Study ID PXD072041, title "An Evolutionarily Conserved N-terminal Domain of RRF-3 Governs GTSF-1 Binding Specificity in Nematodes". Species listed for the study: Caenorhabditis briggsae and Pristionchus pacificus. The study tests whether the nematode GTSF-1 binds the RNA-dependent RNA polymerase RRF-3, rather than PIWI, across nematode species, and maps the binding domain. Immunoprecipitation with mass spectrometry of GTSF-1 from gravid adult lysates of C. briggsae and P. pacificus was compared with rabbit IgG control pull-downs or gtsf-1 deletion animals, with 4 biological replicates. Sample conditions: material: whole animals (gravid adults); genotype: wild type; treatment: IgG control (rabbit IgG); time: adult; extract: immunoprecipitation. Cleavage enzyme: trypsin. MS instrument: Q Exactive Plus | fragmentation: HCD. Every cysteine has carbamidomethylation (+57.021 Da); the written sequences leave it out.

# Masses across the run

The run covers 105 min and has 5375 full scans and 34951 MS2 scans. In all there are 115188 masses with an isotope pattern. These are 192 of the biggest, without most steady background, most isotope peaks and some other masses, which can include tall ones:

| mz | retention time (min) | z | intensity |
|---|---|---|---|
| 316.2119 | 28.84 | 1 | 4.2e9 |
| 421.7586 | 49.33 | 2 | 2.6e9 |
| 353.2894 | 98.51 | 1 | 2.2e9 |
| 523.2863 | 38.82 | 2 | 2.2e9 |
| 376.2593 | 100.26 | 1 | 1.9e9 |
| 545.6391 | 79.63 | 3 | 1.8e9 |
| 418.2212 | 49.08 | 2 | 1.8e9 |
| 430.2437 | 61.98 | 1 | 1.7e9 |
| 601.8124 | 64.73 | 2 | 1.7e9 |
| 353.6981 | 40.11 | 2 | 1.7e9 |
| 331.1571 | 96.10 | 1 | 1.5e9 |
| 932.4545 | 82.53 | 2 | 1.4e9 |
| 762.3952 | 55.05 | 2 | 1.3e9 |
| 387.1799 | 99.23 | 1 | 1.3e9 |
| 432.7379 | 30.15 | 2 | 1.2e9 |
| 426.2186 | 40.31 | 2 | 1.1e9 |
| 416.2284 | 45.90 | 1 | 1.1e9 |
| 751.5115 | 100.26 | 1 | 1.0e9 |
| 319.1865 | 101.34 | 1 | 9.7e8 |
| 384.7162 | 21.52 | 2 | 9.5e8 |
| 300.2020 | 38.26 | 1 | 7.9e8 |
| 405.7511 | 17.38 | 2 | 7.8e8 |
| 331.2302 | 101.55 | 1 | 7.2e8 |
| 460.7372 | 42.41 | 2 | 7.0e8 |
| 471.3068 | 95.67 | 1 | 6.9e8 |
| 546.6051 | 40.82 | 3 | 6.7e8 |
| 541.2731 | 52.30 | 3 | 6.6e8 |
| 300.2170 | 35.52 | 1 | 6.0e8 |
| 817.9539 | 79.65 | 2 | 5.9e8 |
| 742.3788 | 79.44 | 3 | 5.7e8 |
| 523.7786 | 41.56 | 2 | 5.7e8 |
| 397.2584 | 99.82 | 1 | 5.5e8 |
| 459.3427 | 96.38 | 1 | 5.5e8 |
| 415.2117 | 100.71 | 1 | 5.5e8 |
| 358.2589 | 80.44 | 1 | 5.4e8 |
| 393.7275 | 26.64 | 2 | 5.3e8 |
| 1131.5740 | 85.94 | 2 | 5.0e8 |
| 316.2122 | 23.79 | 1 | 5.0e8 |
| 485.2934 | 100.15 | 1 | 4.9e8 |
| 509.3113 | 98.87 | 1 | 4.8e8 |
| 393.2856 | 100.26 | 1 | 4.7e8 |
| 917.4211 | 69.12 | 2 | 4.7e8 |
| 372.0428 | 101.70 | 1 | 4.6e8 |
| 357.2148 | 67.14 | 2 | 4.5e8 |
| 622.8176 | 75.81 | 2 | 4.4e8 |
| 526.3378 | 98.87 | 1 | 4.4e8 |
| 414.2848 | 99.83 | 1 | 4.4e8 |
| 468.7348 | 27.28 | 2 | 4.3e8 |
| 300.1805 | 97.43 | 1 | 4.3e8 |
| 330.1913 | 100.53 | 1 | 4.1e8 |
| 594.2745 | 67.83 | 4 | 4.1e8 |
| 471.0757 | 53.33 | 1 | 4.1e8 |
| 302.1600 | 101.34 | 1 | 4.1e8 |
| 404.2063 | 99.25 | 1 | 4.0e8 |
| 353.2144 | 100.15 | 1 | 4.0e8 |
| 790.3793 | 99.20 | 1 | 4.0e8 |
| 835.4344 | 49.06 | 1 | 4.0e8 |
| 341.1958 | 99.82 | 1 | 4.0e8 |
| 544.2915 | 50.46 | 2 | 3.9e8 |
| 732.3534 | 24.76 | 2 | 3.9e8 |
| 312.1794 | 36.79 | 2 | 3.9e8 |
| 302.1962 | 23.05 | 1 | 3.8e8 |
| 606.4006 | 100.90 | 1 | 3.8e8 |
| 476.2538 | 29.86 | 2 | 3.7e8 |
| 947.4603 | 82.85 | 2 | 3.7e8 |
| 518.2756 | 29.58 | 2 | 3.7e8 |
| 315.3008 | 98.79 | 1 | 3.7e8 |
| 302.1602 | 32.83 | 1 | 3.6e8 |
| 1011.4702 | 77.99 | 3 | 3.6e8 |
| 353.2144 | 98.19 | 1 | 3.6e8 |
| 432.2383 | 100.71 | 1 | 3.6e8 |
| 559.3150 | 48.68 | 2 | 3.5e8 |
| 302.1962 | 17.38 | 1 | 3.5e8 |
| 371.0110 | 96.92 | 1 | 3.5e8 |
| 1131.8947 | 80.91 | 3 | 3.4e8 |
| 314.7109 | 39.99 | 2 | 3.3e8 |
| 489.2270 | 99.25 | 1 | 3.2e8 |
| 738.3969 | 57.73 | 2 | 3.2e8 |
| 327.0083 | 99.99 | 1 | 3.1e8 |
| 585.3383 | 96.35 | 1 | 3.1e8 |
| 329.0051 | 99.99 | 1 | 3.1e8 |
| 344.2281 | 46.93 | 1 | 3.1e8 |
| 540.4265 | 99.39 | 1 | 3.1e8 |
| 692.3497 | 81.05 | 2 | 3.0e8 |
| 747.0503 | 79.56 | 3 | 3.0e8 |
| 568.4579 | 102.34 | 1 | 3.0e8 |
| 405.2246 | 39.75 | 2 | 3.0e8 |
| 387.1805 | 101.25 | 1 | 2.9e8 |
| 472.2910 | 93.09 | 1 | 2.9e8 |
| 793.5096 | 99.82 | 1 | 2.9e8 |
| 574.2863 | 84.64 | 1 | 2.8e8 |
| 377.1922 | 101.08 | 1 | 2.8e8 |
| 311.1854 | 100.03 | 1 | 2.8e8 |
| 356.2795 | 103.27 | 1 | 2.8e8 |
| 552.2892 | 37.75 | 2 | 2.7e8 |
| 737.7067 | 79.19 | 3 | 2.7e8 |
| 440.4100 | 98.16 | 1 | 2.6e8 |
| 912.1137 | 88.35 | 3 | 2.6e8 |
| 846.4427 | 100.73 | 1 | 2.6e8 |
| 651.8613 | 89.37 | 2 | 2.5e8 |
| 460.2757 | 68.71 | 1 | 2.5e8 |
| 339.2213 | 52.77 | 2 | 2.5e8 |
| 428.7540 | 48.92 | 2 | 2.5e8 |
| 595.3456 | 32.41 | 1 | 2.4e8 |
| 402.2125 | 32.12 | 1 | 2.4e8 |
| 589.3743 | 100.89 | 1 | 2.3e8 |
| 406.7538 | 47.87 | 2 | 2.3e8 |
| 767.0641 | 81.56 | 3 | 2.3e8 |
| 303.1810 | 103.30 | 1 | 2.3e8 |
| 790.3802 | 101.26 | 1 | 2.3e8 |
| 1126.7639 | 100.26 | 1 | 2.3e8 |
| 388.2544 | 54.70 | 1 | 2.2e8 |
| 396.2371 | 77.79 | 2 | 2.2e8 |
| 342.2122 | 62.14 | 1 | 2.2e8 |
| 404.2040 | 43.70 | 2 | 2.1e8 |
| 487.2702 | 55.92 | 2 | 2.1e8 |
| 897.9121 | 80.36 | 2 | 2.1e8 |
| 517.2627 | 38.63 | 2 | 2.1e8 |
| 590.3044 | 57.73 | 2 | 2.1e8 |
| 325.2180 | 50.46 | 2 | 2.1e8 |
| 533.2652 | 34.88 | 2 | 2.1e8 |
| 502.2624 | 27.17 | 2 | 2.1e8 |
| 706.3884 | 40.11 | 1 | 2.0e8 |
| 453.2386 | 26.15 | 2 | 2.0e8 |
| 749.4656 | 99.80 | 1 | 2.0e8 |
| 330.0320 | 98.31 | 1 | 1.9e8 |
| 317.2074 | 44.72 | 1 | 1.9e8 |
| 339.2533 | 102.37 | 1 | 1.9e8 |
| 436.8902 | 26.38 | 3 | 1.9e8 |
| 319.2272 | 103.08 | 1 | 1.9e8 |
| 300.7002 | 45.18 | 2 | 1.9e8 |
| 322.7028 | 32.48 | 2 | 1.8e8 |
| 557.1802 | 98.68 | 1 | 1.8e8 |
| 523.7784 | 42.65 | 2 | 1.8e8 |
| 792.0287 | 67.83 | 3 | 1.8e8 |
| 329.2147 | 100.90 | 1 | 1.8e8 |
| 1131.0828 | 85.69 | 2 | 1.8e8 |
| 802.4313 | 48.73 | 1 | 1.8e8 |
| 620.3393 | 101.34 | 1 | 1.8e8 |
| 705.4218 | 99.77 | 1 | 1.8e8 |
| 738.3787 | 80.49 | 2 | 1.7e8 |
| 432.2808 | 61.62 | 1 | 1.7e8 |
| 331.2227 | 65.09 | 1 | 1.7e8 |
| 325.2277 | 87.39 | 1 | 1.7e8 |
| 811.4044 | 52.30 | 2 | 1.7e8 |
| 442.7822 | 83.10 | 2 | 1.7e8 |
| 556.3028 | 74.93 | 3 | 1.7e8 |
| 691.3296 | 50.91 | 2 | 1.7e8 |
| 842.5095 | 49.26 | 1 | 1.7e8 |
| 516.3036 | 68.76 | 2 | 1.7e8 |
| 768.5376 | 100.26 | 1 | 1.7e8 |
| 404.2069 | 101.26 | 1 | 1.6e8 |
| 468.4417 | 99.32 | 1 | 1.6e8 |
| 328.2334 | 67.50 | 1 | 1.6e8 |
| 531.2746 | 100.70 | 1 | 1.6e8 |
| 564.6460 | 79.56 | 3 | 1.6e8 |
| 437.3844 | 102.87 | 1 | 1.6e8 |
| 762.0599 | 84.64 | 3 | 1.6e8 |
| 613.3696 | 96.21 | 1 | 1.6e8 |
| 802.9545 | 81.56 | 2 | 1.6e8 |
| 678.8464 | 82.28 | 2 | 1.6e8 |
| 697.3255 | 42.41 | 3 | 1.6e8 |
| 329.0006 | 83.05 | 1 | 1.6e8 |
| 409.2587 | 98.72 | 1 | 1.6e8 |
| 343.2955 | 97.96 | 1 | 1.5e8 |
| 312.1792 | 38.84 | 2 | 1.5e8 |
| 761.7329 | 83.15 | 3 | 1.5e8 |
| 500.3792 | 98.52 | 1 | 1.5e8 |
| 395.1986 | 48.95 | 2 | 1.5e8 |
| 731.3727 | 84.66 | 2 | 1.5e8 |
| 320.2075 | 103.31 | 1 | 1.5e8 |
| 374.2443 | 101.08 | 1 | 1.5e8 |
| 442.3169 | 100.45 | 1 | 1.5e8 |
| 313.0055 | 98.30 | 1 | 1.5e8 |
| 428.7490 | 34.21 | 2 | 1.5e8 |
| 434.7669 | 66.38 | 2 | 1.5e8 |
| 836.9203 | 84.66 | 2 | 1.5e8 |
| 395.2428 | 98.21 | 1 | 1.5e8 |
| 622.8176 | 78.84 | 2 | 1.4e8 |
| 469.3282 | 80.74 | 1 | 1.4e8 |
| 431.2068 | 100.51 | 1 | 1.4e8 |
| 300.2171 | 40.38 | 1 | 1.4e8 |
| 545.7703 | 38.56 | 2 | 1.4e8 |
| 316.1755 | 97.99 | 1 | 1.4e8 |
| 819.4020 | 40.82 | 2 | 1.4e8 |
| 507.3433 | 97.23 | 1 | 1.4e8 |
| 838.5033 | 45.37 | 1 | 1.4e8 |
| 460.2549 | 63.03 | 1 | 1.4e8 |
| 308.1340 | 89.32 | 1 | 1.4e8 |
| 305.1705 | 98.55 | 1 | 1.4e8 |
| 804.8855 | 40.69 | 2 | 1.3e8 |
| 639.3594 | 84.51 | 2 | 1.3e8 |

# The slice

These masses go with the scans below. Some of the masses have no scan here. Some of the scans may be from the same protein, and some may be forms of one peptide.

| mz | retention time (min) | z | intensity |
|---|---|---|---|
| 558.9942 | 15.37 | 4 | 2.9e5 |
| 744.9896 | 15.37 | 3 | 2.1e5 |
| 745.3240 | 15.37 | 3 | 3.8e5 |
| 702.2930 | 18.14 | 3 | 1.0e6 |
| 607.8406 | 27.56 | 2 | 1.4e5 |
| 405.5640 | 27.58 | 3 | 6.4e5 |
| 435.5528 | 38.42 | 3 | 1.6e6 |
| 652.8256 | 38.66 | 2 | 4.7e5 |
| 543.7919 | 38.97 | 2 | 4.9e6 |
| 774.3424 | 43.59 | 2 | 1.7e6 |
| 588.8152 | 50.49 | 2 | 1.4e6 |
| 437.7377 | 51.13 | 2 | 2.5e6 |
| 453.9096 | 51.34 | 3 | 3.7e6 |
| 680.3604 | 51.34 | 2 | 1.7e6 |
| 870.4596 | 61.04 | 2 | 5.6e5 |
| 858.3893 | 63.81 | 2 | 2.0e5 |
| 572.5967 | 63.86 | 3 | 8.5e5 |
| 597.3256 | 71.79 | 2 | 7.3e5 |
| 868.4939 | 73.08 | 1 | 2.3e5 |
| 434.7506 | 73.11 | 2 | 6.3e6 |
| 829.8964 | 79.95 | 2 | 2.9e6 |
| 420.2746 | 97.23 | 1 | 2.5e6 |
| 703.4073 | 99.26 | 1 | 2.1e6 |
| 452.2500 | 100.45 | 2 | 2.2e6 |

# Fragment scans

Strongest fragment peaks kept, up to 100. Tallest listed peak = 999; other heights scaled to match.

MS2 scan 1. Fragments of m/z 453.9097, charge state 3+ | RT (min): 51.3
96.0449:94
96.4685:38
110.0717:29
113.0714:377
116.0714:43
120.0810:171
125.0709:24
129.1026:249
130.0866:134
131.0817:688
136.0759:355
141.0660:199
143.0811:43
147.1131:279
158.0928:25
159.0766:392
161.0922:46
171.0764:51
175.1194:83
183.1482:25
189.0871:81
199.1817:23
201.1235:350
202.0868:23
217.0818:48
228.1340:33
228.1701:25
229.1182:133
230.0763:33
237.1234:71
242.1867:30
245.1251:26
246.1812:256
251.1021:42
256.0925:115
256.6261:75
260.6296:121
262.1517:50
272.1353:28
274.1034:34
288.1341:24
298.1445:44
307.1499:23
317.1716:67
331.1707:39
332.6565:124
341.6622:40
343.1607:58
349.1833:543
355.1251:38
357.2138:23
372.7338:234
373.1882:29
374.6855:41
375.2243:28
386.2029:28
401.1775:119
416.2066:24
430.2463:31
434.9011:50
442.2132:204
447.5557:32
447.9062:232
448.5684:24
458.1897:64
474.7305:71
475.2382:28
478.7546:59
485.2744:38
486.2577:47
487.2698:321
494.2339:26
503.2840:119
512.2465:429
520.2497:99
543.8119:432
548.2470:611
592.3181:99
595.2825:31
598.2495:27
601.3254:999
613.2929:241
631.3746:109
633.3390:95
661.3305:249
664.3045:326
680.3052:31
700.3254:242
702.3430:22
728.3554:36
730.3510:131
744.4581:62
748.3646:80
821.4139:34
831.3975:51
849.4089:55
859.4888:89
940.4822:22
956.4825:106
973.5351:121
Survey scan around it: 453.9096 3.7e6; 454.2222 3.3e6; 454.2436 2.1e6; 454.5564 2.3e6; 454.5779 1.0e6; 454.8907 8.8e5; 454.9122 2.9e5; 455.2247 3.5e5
Fragment ions:
y10++: 601.3254
a2: 131.0817
y9++: 543.8119
b2: 159.0766
internal DL-CO: 201.1235
y8++: 487.2698
y1: 147.1131
y2: 246.1812
y1-H2O: 129.1026
y6++: 372.7338
precursor-H2O+++: 447.9062
b2-H2O: 141.0660
y1-NH3: 130.0866
internal DL: 229.1182
y8: 973.5351
y4: 503.2840
b3-H2O: 256.0925
y5: 631.3746
y10-H2O++: 592.3181
y7: 859.4888
internal TD-CO: 189.0871
internal DLND: 458.1897
y6: 744.4581
y8-NH3++: 478.7546
internal DLN: 343.1607
y11+++: 434.9011
internal TD: 217.0818
y4-NH3: 486.2577
y4-H2O: 485.2744
b3: 274.1034
internal LN: 228.1340
internal ND: 230.0763
y7++: 430.2463
internal LK: 242.1867
internal KQE: 386.2029
y3: 375.2243
b6-H2O: 598.2495
y2-H2O: 228.1701
y3-H2O: 357.2138
Suggested sequence: GTDLNDLKQEVK 0.99

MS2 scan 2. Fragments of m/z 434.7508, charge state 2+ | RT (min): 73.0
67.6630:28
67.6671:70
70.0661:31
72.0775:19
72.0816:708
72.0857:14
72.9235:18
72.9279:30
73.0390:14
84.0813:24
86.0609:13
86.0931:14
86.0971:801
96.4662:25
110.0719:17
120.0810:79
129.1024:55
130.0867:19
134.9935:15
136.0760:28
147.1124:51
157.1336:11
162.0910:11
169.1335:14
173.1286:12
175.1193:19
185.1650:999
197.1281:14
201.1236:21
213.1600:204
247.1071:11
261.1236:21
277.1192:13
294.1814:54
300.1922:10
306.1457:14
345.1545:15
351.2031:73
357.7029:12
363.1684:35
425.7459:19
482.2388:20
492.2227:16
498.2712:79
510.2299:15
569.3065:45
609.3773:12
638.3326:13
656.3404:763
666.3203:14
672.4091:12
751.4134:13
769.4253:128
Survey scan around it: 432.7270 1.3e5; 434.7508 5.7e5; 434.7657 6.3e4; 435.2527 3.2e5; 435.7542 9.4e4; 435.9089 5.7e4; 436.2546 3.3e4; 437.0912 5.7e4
Fragment ions:
a2: 185.1650
immonium L/I: 86.0971
y6: 656.3404
immonium V: 72.0816
b2: 213.1600
y7: 769.4253
y4: 498.2712
immonium F: 120.0810
y3: 351.2031
y1-H2O: 129.1024
y2: 294.1814
y1: 147.1124
y5: 569.3065
internal SAFG: 363.1684
immonium K-NH3: 84.0813
internal IS: 201.1236
y1-NH3: 130.0867
precursor-H2O++: 425.7459
internal SAF: 306.1457
y6-H2O: 638.3326
y7-H2O: 751.4134
internal IS-CO: 173.1286
b3: 300.1922
Suggested sequence: VISAFGFK 0.99

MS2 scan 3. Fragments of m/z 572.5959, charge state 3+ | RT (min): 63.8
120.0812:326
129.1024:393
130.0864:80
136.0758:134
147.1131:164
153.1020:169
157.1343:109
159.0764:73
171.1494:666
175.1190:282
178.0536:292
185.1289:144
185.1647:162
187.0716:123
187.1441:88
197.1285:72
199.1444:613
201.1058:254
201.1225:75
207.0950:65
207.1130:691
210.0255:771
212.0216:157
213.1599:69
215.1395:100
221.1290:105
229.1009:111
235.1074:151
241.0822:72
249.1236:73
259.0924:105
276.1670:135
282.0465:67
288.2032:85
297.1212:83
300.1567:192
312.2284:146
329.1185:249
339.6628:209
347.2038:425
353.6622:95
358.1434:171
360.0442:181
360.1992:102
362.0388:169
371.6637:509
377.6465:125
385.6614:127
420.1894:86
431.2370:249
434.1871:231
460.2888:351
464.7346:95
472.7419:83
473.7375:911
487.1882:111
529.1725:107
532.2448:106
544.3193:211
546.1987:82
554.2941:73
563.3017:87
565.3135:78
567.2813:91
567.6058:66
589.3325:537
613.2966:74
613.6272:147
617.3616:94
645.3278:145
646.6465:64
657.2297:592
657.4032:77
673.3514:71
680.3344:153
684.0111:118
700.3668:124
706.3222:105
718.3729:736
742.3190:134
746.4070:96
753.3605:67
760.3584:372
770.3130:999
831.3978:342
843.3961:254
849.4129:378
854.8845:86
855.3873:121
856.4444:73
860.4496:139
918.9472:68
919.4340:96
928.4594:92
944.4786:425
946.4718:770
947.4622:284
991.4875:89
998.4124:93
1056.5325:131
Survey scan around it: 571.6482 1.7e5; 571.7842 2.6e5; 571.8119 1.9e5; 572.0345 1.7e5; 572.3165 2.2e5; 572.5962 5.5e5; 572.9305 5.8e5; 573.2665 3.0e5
Fragment ions:
b6: 770.3130
y8++: 473.7375
y8: 946.4718
y6: 718.3729
b5: 657.2297
y5: 589.3325
y3: 347.2038
y7: 849.4129
y4: 460.2888
y7-H2O: 831.3978
y1: 175.1190
b5++: 329.1185
b7++: 434.1871
internal PME: 358.1434
y2: 276.1670
a6: 742.3190
b6++: 385.6614
y6-H2O: 700.3668
internal PMEE: 487.1882
b4: 529.1725
y8-H2O++: 464.7346
b8: 998.4124
y8-H2O: 928.4594
Suggested sequence: M[+15.9949]DEHQIPMEELATR 0.99
Further peaks fit a co-eluting peptide: DAIYDVYQR (2+, m/z 571.78): b2 187.0716, b3 300.1567, y4 565.3135, y5 680.3344, y6 843.3961

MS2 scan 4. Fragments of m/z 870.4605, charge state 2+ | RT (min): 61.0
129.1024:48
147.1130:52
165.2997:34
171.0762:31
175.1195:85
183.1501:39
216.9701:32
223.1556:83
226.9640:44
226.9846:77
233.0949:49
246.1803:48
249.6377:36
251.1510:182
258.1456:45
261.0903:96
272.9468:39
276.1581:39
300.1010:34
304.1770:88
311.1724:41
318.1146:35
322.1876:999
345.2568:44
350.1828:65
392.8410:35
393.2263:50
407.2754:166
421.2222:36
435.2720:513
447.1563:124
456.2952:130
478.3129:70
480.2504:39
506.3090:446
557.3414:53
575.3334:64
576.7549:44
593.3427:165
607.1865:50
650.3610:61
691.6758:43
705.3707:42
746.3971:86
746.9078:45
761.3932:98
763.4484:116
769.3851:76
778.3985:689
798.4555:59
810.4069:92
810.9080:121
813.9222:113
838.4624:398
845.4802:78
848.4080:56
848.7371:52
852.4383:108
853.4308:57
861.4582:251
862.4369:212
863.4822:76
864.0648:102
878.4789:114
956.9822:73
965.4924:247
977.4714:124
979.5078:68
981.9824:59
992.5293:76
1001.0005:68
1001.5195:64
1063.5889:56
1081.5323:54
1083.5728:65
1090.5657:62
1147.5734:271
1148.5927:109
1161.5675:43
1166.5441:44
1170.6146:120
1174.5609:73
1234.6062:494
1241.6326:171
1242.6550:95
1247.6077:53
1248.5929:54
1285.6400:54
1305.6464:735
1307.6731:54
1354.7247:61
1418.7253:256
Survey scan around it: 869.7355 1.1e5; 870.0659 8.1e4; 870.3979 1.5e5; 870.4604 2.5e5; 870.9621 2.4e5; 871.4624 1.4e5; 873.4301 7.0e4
Fragment ions:
b3: 322.1876
y13: 1305.6464
y15++: 778.3985
b4: 435.2720
y12: 1234.6062
b5: 506.3090
precursor-CH4SO++: 838.4624
y11: 1147.5734
y14: 1418.7253
precursor-H2O++: 861.4582
y8: 862.4369
internal HL: 251.1510
a4: 407.2754
b6: 593.3427
y4: 456.2952
y9: 977.4714
y12-CH4SO: 1170.6146
b8: 763.4484
b9: 878.4789
y16++: 813.9222
y7: 761.3932
b3-H2O: 304.1770
y15-CH4SO++: 746.3971
y1: 175.1195
internal HL-CO: 223.1556
y15-H2O++: 769.3851
a5: 478.3129
b10: 979.5078
y11-CH4SO: 1083.5728
b6-H2O: 575.3334
y10: 1090.5657
b7: 650.3610
y14-CH4SO: 1354.7247
y5: 557.3414
internal AHLA: 393.2263
internal SGL: 258.1456
Suggested sequence: IAHLASGLDTGM[+15.9949]TPIAR 0.99

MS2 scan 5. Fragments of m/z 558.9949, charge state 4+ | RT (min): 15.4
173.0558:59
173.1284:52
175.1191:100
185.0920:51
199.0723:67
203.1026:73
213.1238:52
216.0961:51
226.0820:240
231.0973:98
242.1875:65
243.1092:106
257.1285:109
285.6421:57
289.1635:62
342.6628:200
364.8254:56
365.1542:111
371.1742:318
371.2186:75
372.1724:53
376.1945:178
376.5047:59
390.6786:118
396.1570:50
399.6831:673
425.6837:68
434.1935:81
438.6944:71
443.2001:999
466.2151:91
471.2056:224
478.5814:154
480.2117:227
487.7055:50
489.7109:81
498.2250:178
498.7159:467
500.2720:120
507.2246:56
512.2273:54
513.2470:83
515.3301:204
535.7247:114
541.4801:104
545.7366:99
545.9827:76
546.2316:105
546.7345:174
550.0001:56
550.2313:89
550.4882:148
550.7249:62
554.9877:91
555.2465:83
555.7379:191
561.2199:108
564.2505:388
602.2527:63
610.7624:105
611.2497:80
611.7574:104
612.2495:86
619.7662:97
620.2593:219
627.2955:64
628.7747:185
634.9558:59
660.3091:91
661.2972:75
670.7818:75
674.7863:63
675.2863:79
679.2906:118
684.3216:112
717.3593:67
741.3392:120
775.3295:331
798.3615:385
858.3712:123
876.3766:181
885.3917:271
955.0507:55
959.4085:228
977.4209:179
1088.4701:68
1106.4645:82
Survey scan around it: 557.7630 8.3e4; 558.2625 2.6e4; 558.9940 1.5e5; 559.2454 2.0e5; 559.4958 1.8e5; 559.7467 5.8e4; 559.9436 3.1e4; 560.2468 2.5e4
Fragment ions:
y10++: 443.2001
y9++: 399.6831
y11-NH3++: 498.7159
y12++: 564.2505
y9: 798.3615
b6: 775.3295
y8++: 371.1742
y10: 885.3917
b8-H2O: 959.4085
b8-H2O++: 480.2117
y13-NH3++: 620.2593
y7++: 342.6628
y12-NH3++: 555.7379
y13++: 628.7747
b7: 876.3766
b8: 977.4209
y3: 376.1945
y11-H2O++: 498.2250
b7-H2O: 858.3712
b4: 500.2720
y8: 741.3392
y14++: 679.2906
y9-H2O++: 390.6786
y7: 684.3216
y4++: 257.1285
internal NQ: 243.1092
b10++: 610.7624
y1: 175.1191
internal TE: 231.0973
y13-H2O++: 619.7662
b5: 660.3091
y12-H2O++: 555.2465
y4: 513.2470
b9: 1106.4645
y10-H2O++: 434.1935
b11++ isotope: 675.2863
y14-NH3++: 670.7818
internal TT: 203.1026
b7++: 438.6944
b9-H2O: 1088.4701
b2: 242.1875
y6: 627.2955
b11++: 674.7863
b10-NH3++: 602.2527
y2: 289.1635
y12+++: 376.5047
y5++: 285.6421
y11++: 507.2246
internal QS: 216.0961
internal TT-H2O: 185.0920
Suggested sequence: KIEECDTTENQSGGGGGHSNR 0.99

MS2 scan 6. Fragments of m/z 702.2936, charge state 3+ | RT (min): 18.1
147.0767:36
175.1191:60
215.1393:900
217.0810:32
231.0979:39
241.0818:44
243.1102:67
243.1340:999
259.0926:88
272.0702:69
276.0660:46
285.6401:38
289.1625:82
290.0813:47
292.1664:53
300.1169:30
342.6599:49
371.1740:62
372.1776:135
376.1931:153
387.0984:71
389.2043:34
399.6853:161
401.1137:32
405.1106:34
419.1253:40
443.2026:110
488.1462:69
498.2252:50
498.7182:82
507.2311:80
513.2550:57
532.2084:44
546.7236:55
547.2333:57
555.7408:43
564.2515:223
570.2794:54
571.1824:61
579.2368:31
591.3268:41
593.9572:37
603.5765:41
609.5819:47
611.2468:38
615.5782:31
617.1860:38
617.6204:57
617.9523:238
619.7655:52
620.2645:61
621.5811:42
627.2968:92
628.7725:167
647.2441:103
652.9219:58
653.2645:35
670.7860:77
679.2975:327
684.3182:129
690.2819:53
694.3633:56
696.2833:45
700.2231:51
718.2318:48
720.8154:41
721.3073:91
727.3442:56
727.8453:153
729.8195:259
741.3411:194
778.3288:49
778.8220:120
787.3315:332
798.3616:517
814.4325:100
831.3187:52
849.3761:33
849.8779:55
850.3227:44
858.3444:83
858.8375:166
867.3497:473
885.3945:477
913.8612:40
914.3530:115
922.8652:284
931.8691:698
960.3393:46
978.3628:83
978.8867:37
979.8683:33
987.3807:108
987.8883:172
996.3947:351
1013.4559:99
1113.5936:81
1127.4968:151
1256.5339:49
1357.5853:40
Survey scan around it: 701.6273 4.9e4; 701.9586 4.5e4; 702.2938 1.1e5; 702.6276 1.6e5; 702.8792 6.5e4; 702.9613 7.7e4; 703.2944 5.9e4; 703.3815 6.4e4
Against scan 5, this peptide measures about 128.09 Da lighter. The peaks in common include that scan's y9, y9++, y10, y10++, y11++, y12++, y13++ and y14++. Shifted by that mass: scan 5's b4 to 372.1776 (b3 here), b5 to 532.2084 (b4 here), b9 to 978.3628 (b8 here).
Fragment ions:
b2: 243.1340
a2: 215.1393
y18++: 931.8691
y9: 798.3616
y10: 885.3945
y17++: 867.3497
y19++: 996.3947
y16++: 787.3315
y14++: 679.2975
y18-H2O++: 922.8652
y15++: 729.8195
y12++: 564.2515
y8: 741.3411
y19-NH3++: 987.8883
y13++: 628.7725
y17-NH3++: 858.8375
y9++: 399.6853
y3: 376.1931
y12: 1127.4968
b3: 372.1776
y7: 684.3182
y16-NH3++: 778.8220
y10++: 443.2026
y19-H2O++: 987.3807
y11: 1013.4559
y6: 627.2968
y15-NH3++: 721.3073
internal EE: 259.0926
b8: 978.3628
y17-H2O++: 858.3444
y2: 289.1625
y11-NH3++: 498.7182
y11++: 507.2311
y14-NH3++: 670.7860
internal ECD-H2O: 387.0984
internal EC-H2O: 272.0702
internal NQ: 243.1102
y8++: 371.1740
y13-NH3++: 620.2645
y1: 175.1191
y4: 513.2550
y5: 570.2794
b7-H2O: 831.3187
y13-H2O++: 619.7655
y11-H2O++: 498.2252
y7++: 342.6599
y16-H2O++: 778.3288
y13: 1256.5339
internal EC: 290.0813
internal CD: 276.0660
precursor-H2O+++: 696.2833
b4: 532.2084
internal EE-H2O: 241.0818
y12-NH3++: 555.7408
y18+++: 621.5811
y15-H2O++: 720.8154
y14: 1357.5853
internal EEC: 419.1253
internal TE: 231.0979
y5++: 285.6401
internal ECD: 405.1106
internal EEC-H2O: 401.1137
internal DT: 217.0810
Suggested sequence: IEECDTTENQSGGGGGHSNR 0.99

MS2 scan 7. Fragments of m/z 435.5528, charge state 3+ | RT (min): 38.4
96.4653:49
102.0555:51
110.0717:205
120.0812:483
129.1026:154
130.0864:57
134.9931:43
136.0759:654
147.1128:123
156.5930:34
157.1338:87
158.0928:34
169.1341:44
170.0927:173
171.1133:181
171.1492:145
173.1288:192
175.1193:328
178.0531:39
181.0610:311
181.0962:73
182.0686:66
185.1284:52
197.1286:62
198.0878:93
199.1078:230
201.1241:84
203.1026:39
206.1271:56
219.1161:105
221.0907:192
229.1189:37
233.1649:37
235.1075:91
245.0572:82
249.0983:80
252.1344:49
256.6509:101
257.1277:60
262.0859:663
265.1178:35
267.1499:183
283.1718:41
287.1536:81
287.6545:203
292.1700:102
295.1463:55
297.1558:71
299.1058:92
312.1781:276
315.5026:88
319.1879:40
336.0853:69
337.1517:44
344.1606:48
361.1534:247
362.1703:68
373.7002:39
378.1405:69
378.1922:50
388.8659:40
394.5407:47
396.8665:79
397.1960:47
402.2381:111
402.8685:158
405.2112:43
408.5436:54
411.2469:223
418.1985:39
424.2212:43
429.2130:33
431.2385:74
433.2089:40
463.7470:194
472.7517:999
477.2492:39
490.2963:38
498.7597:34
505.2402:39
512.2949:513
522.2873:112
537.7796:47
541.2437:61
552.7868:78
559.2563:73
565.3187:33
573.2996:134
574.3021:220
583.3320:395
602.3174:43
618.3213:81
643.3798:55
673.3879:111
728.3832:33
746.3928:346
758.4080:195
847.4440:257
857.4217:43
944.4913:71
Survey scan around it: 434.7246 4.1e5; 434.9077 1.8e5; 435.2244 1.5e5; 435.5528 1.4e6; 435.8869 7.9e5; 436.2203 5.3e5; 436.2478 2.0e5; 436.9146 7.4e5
Fragment ions:
y8++: 472.7517
b2: 262.0859
immonium Y: 136.0759
y4: 512.2949
y5: 583.3320
y6: 746.3928
y1: 175.1193
y2: 312.1781
y7: 847.4440
b3: 361.1534
internal PT: 199.1078
y3: 411.2469
immonium H: 110.0717
y8-H2O++: 463.7470
internal TV-CO: 173.1288
internal PT-CO: 171.1133
y9++: 522.2873
y5++: 292.1700
y4++: 256.6509
b2-CH4SO: 198.0878
internal YA: 235.1075
y8+++: 315.5026
internal TV: 201.1241
b2-NH3: 245.0572
internal PT-H2O: 181.0962
b5: 559.2563
b3-CH4SO: 297.1558
y8: 944.4913
internal PTY: 362.1703
internal VP: 197.1286
b5-H2O: 541.2437
y3++: 206.1271
internal PTY-H2O: 344.1606
internal VP-CO: 169.1341
y7++: 424.2212
internal PTYA: 433.2089
y6++: 373.7002
internal TY: 265.1178
y1-NH3: 158.0928
y2++: 156.5930
y5-H2O: 565.3187
y6-H2O: 728.3832
Suggested sequence: NM[+15.9949]VPTYATVHR 0.99

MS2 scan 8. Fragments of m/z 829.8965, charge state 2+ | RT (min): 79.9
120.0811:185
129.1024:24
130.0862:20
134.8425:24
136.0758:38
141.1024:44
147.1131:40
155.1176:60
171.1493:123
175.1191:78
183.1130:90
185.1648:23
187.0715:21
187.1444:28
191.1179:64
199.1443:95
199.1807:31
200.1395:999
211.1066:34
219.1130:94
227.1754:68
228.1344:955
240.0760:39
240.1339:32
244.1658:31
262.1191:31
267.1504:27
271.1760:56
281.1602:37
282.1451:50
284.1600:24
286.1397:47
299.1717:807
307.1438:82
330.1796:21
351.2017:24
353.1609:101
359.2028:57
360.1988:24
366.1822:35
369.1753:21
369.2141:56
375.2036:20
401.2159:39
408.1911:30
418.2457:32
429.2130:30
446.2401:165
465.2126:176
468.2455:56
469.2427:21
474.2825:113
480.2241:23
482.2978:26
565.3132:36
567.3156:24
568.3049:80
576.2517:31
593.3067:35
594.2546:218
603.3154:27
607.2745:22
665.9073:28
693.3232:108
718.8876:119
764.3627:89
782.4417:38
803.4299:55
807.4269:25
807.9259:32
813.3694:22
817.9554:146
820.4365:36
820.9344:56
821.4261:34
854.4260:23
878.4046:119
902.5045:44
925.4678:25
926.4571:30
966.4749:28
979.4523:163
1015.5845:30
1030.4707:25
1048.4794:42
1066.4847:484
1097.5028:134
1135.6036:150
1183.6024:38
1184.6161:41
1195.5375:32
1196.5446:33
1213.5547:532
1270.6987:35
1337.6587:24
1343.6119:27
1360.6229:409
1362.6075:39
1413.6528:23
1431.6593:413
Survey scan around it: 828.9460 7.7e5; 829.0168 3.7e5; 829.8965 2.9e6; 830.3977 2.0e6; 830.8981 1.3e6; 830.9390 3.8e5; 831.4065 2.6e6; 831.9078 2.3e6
Fragment ions:
a2: 200.1395
b2: 228.1344
b3: 299.1717
y11: 1213.5547
y10: 1066.4847
y13: 1431.6593
y12: 1360.6229
y5: 594.2546
immonium F: 120.0811
y4: 465.2126
b4: 446.2401
y9: 979.4523
y8: 878.4046
y6: 693.3232
internal AF: 219.1130
y7: 764.3627
y2: 307.1438
internal AF-CO: 191.1179
a3: 271.1760
b3-NH3: 282.1451
internal VEG: 286.1397
y10-H2O: 1048.4794
y1: 147.1131
b3-H2O: 281.1602
a5: 565.3132
internal AFF: 366.1822
b5: 593.3067
b2-NH3: 211.1066
y11-H2O isotope: 1196.5446
y11-H2O: 1195.5375
a4: 418.2457
b4-NH3: 429.2130
y3: 408.1911
b9: 966.4749
y1-H2O: 129.1024
y13-H2O: 1413.6528
y11++: 607.2745
internal EG: 187.0715
y1-NH3: 130.0862
Suggested sequence: NIAFFSTNAVEGTCK 0.99

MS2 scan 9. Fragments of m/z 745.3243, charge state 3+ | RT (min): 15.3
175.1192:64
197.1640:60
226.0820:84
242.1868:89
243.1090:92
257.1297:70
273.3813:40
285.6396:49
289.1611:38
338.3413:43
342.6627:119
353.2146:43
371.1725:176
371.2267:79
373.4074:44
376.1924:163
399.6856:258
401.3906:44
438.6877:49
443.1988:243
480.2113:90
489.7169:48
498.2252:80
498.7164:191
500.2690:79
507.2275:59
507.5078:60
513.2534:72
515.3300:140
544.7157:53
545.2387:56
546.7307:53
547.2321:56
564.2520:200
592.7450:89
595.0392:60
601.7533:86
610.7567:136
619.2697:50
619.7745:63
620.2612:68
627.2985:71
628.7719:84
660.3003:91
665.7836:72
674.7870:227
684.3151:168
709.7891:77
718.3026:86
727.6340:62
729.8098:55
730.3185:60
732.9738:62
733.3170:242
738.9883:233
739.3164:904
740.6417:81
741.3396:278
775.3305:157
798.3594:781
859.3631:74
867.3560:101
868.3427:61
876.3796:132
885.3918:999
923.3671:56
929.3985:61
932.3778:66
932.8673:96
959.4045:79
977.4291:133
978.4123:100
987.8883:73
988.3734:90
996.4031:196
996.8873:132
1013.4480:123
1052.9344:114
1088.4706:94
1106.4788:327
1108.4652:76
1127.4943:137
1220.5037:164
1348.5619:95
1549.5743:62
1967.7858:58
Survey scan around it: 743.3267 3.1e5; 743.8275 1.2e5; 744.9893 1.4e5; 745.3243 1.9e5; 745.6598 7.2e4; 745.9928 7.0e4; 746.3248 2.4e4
Fragment ions:
y10: 885.3918
precursor-NH3+++: 739.3164
y9: 798.3594
b9: 1106.4788
y8: 741.3396
y9++: 399.6856
y10++: 443.1988
precursor-H2O+++: 738.9883
b11++: 674.7870
y12++: 564.2520
y19++: 996.4031
y11-NH3++: 498.7164
y8++: 371.1725
y7: 684.3151
b10: 1220.5037
y3: 376.1924
b6: 775.3305
y12: 1127.4943
b10++: 610.7567
b8: 977.4291
b7: 876.3796
y11: 1013.4480
y7++: 342.6627
y20++: 1052.9344
y17++: 867.3560
b11: 1348.5619
b9-H2O: 1088.4706
internal NQ: 243.1090
b5: 660.3003
b8-H2O++: 480.2113
b2: 242.1868
b10-H2O++: 601.7533
b12++: 718.3026
y13++: 628.7719
y11-H2O++: 498.2252
b8-H2O: 959.4045
b4: 500.2690
b3: 371.2267
b12-NH3++: 709.7891
b7-NH3: 859.3631
y19-NH3++: 987.8883
y4: 513.2534
b11-H2O++: 665.7836
y6: 627.2985
y4++: 257.1297
y13-NH3++: 620.2612
y1: 175.1192
y13-H2O++: 619.7745
b18++: 929.3985
y11++: 507.2275
y18-NH3++: 923.3671
y15++: 729.8098
b7++: 438.6877
y5++: 285.6396
b3-H2O: 353.2146
y2: 289.1611
Suggested sequence: KIEECDTTENQSGGGGGHSNR via the M+1 peak 0.99

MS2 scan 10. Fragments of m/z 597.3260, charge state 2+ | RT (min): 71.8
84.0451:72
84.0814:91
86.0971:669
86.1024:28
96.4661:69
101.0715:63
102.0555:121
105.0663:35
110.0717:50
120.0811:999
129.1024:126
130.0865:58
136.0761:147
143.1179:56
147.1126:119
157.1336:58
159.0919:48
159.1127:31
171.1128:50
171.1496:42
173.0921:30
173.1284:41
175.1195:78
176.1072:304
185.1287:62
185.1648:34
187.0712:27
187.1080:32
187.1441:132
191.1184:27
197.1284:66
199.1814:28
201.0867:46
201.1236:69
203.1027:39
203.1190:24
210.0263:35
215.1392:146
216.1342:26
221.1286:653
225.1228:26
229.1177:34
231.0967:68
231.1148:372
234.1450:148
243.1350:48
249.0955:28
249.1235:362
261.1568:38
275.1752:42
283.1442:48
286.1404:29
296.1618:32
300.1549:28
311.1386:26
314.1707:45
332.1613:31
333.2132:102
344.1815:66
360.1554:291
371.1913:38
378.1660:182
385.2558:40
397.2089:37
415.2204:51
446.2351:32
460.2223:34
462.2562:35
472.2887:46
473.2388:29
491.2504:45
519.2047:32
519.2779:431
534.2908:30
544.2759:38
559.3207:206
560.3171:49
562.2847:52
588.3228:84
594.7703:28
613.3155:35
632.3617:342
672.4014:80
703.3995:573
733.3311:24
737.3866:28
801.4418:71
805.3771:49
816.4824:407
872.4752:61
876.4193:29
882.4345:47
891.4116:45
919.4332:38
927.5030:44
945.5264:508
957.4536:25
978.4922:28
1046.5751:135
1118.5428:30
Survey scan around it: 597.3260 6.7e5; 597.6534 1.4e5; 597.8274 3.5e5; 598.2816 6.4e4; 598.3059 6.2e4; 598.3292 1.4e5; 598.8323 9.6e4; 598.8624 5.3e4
Fragment ions:
immonium F: 120.0811
immonium L/I: 86.0971
a2: 221.1286
y7: 703.3995
y9: 945.5264
y5: 519.2779
y8: 816.4824
b2-H2O: 231.1148
b2: 249.1235
y6: 632.3617
b3-H2O: 360.1554
b3: 378.1660
y2: 234.1450
internal EL-CO: 215.1392
y10: 1046.5751
y1-H2O: 129.1024
immonium E: 102.0555
y1: 147.1126
y3: 333.2132
immonium K-NH3: 84.0814
precursor-H2O++: 588.3228
immonium E-H2O: 84.0451
internal EV-CO: 201.1236
internal TE: 231.0967
internal TEL: 344.1815
internal LA: 185.1287
y1-NH3: 130.0865
internal LA-CO: 157.1336
internal IG-CO: 143.1179
b5: 562.2847
internal TELA: 415.2204
internal IG: 171.1128
internal EL: 243.1350
b4: 491.2504
internal ELA: 314.1707
internal TE-CO: 203.1027
b5-H2O: 544.2759
internal AIGE: 371.1913
y4: 462.2562
internal EV: 229.1177
internal ELA-H2O: 296.1618
internal VS: 187.1080
internal VS-CO: 159.1127
a5: 534.2908
internal GEV: 286.1404
b4-H2O: 473.2388
internal IGE: 300.1549
internal GE: 187.0712
y2-H2O: 216.1342
internal EL-H2O: 225.1228
Suggested sequence: FTELAIGEVSK 0.99

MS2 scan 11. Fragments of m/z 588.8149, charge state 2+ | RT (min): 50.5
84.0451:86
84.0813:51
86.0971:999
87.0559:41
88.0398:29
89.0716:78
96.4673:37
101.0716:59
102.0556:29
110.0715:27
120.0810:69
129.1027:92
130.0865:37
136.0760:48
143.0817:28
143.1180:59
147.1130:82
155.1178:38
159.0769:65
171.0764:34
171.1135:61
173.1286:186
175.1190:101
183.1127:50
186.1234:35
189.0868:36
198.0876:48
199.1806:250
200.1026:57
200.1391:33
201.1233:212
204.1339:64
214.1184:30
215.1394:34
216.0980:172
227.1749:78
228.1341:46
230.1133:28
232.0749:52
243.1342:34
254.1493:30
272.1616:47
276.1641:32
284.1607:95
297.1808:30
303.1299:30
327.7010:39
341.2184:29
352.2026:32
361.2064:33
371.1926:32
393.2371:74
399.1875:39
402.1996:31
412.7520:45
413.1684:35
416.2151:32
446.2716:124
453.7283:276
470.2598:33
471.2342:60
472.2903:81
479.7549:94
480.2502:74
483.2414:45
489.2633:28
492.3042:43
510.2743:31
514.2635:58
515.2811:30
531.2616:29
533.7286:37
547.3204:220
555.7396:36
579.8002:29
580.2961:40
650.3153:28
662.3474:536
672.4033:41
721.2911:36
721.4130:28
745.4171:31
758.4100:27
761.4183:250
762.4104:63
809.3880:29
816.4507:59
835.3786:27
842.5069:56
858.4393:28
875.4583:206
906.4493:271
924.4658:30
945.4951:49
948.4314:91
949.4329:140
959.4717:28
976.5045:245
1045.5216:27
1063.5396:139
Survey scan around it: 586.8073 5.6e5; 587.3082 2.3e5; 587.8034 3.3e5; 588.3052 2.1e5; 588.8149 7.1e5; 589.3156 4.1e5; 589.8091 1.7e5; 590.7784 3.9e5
Fragment ions:
immonium L/I: 86.0971
y6: 662.3474
y7: 761.4183
y9: 976.5045
y5: 547.3204
b2: 201.1233
y8: 875.4583
a2: 173.1286
internal TN: 216.0980
y10: 1063.5396
y4: 446.2716
y1: 175.1190
b3-H2O: 284.1607
y9-H2O++: 479.7549
internal TG: 159.0769
internal GL: 171.1135
internal GL-CO: 143.1180
b2-H2O: 183.1127
internal TN-H2O: 198.0876
internal TGL: 272.1616
immonium N: 87.0559
precursor-NH3++: 580.2961
b4-NH3: 399.1875
internal ST: 189.0868
internal NV-CO: 186.1234
internal ST-H2O: 171.0764
internal LT: 215.1394
y2: 276.1641
b4: 416.2151
internal STNV: 402.1996
internal TGL-H2O: 254.1493
b5: 515.2811
internal STN: 303.1299
internal NV: 214.1184
immonium D: 88.0398
y8-NH3: 858.4393
y9-NH3: 959.4717
y10-H2O: 1045.5216
Suggested sequence: LSTNVDTGLTR 0.99

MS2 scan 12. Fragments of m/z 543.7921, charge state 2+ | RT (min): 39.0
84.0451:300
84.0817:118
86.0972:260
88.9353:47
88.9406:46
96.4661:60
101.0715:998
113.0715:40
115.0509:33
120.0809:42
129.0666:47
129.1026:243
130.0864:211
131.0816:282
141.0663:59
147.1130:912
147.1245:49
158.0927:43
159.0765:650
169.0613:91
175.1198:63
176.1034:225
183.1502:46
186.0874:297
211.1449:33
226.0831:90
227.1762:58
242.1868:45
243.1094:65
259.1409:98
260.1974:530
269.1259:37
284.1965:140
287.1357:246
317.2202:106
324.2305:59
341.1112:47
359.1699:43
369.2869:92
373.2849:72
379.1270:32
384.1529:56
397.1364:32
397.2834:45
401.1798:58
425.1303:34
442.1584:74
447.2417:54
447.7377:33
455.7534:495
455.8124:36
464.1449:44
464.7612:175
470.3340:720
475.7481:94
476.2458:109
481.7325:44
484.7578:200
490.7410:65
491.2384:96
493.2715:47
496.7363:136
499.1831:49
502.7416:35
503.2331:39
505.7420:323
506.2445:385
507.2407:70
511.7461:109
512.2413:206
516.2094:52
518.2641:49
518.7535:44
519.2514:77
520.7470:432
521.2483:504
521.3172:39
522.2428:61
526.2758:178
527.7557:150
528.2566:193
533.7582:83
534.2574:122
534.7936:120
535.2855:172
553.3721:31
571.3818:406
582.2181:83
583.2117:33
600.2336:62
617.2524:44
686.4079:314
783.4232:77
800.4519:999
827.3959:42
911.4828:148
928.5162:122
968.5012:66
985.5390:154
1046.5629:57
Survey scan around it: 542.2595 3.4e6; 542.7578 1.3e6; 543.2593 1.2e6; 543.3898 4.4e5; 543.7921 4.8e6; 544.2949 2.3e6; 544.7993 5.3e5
Fragment ions:
y7: 800.4519
immonium Q: 101.0715
y1: 147.1130
y4: 470.3340
b2: 159.0765
y2: 260.1974
y8-H2O++: 455.7534
y5: 571.3818
y6: 686.4079
immonium Q-NH3: 84.0451
internal GQ: 186.0874
a2: 131.0816
immonium L/I: 86.0972
b3: 287.1357
y1-H2O: 129.1026
y1-NH3: 130.0864
y9-NH3++: 484.7578
y8++: 464.7612
precursor-NH3++: 535.2855
y9: 985.5390
y8-NH3: 911.4828
y8: 928.5162
precursor-H2O++: 534.7936
immonium K-NH3: 84.0817
a3: 259.1409
y7-NH3: 783.4232
y3: 373.2849
y9-NH3: 968.5012
internal QN: 243.1094
b6-NH3: 600.2336
b2-H2O: 141.0663
internal PIL: 324.2305
internal IL: 227.1762
b4: 401.1798
b4-NH3: 384.1529
b5: 516.2094
b5-NH3: 499.1831
y9++: 493.2715
internal PI-CO: 183.1502
y2-H2O: 242.1868
b6: 617.2524
internal GQ-CO: 158.0927
b8: 827.3959
b3-H2O: 269.1259
internal PI: 211.1449
y5-H2O: 553.3721
Suggested sequence: TGQNDTPILK 0.99

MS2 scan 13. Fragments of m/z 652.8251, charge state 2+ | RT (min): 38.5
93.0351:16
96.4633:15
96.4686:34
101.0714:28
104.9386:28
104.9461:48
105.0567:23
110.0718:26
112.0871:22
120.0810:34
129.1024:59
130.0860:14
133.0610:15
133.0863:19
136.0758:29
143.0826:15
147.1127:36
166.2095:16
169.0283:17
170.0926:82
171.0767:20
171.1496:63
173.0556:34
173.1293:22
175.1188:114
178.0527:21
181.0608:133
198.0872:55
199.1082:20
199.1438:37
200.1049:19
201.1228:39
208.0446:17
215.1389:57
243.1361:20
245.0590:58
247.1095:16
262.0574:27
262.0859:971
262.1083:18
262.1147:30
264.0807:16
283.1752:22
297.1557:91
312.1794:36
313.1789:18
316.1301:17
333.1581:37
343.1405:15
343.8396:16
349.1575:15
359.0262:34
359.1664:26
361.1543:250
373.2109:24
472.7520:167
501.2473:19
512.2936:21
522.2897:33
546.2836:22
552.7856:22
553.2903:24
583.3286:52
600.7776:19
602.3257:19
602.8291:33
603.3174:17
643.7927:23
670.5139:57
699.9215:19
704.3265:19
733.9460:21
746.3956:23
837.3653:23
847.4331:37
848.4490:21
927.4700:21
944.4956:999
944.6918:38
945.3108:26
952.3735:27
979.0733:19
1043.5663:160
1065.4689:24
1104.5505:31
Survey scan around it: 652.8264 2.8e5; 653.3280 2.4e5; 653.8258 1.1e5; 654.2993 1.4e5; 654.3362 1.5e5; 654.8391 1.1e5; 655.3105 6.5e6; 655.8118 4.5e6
Same neutral mass as scan 7, in a different charge state and at about the same time. Shared peaks include scan 7's y1, y2, y4, y5, y6, y8, y8++ and y9++.
Fragment ions:
y8: 944.4956
b2: 262.0859
b3: 361.1543
y8++: 472.7520
y9: 1043.5663
y1: 175.1188
b3-CH4SO: 297.1557
b2-NH3: 245.0590
b2-CH4SO: 198.0872
y5: 583.3286
internal TV: 201.1228
a3: 333.1581
y2: 312.1794
y9++: 522.2897
immonium Y: 136.0758
immonium H: 110.0718
y6: 746.3956
immonium R-NH3: 112.0871
internal TV-CO: 173.1293
y8-NH3: 927.4700
y4: 512.2936
internal PT: 199.1082
internal M[+15.9949]V: 247.1095
b3-H2O: 343.1405
Suggested sequence: NM[+15.9949]VPTYATVHR 0.99

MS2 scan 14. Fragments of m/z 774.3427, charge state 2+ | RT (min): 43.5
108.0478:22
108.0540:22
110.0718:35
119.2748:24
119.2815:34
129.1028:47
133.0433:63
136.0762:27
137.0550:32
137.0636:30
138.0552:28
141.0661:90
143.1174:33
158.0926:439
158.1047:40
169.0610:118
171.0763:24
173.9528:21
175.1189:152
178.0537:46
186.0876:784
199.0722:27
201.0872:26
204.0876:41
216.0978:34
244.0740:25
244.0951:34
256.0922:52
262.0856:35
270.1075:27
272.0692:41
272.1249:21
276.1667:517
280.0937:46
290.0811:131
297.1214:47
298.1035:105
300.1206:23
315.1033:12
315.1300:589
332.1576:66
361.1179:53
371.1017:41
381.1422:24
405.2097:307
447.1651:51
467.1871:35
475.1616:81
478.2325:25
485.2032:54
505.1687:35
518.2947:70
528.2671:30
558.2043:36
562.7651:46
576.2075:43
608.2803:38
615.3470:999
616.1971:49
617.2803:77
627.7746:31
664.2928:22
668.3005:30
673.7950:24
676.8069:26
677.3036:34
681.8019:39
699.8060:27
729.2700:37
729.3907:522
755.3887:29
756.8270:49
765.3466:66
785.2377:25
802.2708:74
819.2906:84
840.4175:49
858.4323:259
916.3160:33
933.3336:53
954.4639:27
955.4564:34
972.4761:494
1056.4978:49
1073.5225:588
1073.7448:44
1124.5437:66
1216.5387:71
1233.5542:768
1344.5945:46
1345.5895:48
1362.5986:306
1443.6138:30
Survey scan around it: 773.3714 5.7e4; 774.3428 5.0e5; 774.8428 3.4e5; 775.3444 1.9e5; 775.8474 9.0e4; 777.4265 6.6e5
Fragment ions:
y5: 615.3470
b2: 186.0876
y10: 1233.5542
b3: 315.1300
y9: 1073.5225
y6: 729.3907
y2: 276.1667
y8: 972.4761
a2: 158.0926
y3: 405.2097
y11: 1362.5986
y7: 858.4323
y1: 175.1189
internal EC: 290.0811
b2-NH3: 169.0610
b3-NH3: 298.1035
b7: 819.2906
b4: 475.1616
y10++: 617.2803
b7-NH3: 802.2708
y4: 518.2947
immonium C(cam): 133.0433
b8: 933.3336
internal AEC: 361.1179
a4: 447.1651
y9-NH3: 1056.4978
y7-H2O: 840.4175
y11-H2O isotope: 1345.5895
b3-H2O: 297.1214
y11-H2O: 1344.5945
b5: 576.2075
internal EC-H2O: 272.0692
y11++: 681.8019
y10-H2O++: 608.2803
internal CT: 262.0856
internal ECTN: 505.1687
internal NE: 244.0951
y8-NH3: 955.4564
internal TN: 216.0978
b8-NH3: 916.3160
y8-H2O: 954.4639
internal AE: 201.0872
y8-NH3++: 478.2325
internal CT-H2O: 244.0740
Suggested sequence: NAECTNENPLETR 0.99

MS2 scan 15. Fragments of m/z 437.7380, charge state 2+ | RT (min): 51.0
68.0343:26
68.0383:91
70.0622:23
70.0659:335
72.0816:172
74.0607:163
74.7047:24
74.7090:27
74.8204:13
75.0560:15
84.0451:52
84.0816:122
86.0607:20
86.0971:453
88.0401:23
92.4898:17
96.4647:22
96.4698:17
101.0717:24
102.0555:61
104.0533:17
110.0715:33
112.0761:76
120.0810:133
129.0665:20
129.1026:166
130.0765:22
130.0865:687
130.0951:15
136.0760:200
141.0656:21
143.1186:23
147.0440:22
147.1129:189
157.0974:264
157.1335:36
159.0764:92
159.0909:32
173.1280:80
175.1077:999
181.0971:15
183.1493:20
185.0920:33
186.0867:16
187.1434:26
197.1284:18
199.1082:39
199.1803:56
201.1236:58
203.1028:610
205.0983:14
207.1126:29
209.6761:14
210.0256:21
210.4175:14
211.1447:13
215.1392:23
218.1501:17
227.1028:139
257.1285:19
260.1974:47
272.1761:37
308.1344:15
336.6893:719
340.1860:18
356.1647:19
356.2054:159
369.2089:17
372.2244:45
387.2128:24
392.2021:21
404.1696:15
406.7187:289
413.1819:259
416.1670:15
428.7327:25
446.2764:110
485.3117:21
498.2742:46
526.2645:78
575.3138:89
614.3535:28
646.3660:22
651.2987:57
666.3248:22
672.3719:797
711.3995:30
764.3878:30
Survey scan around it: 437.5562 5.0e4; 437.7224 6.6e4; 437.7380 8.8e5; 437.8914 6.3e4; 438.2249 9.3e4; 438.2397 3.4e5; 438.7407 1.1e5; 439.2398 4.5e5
Fragment ions:
a2: 175.1077
y5: 672.3719
y5++: 336.6893
y1-NH3: 130.0865
b2: 203.1028
immonium L/I: 86.0971
immonium P: 70.0659
internal PEW: 413.1819
y1: 147.1129
y1-H2O: 129.1026
a1: 74.0607
internal PE: 227.1028
immonium K-NH3: 84.0816
y3: 446.2764
y4: 575.3138
internal PEWI: 526.2645
immonium E: 102.0555
immonium E-H2O: 84.0451
y2: 260.1974
internal TP: 199.1082
b2-H2O: 185.0920
immonium W: 159.0909
precursor-H2O++: 428.7327
y6++: 387.2128
internal TP-H2O: 181.0971
Suggested sequence: TTPEWIK 0.99

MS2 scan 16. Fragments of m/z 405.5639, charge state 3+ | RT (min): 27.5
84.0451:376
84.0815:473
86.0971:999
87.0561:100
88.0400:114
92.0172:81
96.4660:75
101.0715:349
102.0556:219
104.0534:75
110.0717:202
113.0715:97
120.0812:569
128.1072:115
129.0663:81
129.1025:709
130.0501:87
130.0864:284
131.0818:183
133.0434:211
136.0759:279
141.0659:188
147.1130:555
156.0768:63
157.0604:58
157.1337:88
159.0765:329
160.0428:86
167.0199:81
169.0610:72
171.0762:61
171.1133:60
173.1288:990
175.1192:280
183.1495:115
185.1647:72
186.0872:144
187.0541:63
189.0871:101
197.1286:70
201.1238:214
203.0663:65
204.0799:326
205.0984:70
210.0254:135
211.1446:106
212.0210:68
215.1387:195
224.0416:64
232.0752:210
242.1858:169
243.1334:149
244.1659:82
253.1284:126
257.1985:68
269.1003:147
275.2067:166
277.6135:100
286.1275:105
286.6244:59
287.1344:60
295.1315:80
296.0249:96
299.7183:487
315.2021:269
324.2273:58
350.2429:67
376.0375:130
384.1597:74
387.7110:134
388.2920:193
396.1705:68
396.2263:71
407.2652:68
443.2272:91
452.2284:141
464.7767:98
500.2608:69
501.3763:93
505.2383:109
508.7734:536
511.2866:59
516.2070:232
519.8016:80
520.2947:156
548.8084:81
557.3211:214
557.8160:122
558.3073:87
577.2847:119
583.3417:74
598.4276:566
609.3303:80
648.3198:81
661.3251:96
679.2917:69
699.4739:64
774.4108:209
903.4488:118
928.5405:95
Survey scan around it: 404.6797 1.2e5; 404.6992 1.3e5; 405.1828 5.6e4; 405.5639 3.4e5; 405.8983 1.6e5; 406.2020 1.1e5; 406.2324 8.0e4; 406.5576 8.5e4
Compared with scan 12, this peptide measures about 128.10 Da heavier. The peaks in common include that scan's b2, b3, b5 and y1. Moved by the same mass: scan 12's y2 to 388.2920 (y3 here), y3 to 501.3763 (y4 here), y4 to 598.4276 (y5 here), y5 to 699.4739 (y6 here), y7 to 928.5405 (y8 here).
Fragment ions:
immonium L/I: 86.0971
y1-H2O: 129.1025
y5: 598.4276
y1: 147.1130
y5++: 299.7183
immonium K-NH3: 84.0815
immonium Q-NH3: 84.0451
immonium Q: 101.0715
b2: 159.0765
y1-NH3: 130.0864
b5: 516.2070
y10++: 557.3211
y3: 388.2920
b2-H2O: 141.0659
a2: 131.0818
y2: 275.2067
y9-NH3++: 520.2947
immonium D: 88.0400
immonium N: 87.0561
y8++: 464.7767
y8: 928.5405
y4: 501.3763
y10-NH3++: 548.8084
y9-H2O++: 519.8016
y2-H2O: 257.1985
y6++: 350.2429
y6: 699.4739
b3: 287.1344
internal PIL: 324.2273
Suggested sequence: TGQNDTPILKK 0.99

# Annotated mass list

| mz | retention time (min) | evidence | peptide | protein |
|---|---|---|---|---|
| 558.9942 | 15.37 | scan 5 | KIEECDTTENQSGGGGGHSNR | Sodium/potassium-transporting ATPase subunit alpha (A0A2A6CRG1) |
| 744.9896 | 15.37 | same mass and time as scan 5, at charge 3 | KIEECDTTENQSGGGGGHSNR | Sodium/potassium-transporting ATPase subunit alpha (A0A2A6CRG1) |
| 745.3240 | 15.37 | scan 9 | KIEECDTTENQSGGGGGHSNR via the M+1 peak | Sodium/potassium-transporting ATPase subunit alpha (A0A2A6CRG1) |
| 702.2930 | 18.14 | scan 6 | IEECDTTENQSGGGGGHSNR | Sodium/potassium-transporting ATPase subunit alpha (A0A2A6CRG1) |
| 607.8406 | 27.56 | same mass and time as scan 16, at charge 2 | TGQNDTPILKK | Sodium/potassium-transporting ATPase subunit alpha (A0A2A6CRG1) |
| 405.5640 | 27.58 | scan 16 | TGQNDTPILKK | Sodium/potassium-transporting ATPase subunit alpha (A0A2A6CRG1) |
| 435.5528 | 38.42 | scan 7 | NM[+15.9949]VPTYATVHR | Sodium/potassium-transporting ATPase subunit alpha (A0A2A6CRG1) |
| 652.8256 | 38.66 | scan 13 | NM[+15.9949]VPTYATVHR | Sodium/potassium-transporting ATPase subunit alpha (A0A2A6CRG1) |
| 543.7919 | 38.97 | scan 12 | TGQNDTPILK | Sodium/potassium-transporting ATPase subunit alpha (A0A2A6CRG1) |
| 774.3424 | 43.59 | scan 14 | NAECTNENPLETR | Sodium/potassium-transporting ATPase subunit alpha (A0A2A6CRG1) |
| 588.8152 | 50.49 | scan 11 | LSTNVDTGLTR | a variant or close relative of Sodium/potassium-transporting ATPase subunit alpha (A0A2A6CRG1) |
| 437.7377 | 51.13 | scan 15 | TTPEWIK | Sodium/potassium-transporting ATPase subunit alpha (A0A2A6CRG1) |
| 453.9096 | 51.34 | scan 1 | GTDLNDLKQEVK | Sodium/potassium-transporting ATPase subunit alpha (A0A2A6CRG1) |
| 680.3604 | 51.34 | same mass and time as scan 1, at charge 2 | GTDLNDLKQEVK | Sodium/potassium-transporting ATPase subunit alpha (A0A2A6CRG1) |
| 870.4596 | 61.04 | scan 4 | IAHLASGLDTGM[+15.9949]TPIAR | Sodium/potassium-transporting ATPase subunit alpha (A0A2A6CRG1) |
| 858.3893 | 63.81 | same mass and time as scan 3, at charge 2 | M[+15.9949]DEHQIPMEELATR | Sodium/potassium-transporting ATPase subunit alpha (A0A2A6CRG1) |
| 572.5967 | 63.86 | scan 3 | M[+15.9949]DEHQIPMEELATR | Sodium/potassium-transporting ATPase subunit alpha (A0A2A6CRG1) |
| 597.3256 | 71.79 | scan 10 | FTELAIGEVSK | a variant or close relative of Sodium/potassium-transporting ATPase subunit alpha (A0A2A6CRG1) |
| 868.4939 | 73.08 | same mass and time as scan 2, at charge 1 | VISAFGFK | Sodium/potassium-transporting ATPase subunit alpha (A0A2A6CRG1) |
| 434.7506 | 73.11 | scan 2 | VISAFGFK | Sodium/potassium-transporting ATPase subunit alpha (A0A2A6CRG1) |
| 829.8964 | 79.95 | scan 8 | NIAFFSTNAVEGTCK | Sodium/potassium-transporting ATPase subunit alpha (A0A2A6CRG1) |
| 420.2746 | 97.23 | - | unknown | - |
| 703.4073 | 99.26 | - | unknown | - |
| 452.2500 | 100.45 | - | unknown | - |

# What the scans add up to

- Scans 1, 2, 3, 4, 5, 6, 7, 8, 9, 10, 11, 12, 13, 14, 15 and 16: 14 peptides of Sodium/potassium-transporting ATPase subunit alpha (WBGene00102400, A0A2A6CRG1, Pristionchus pacificus) or of its close relatives.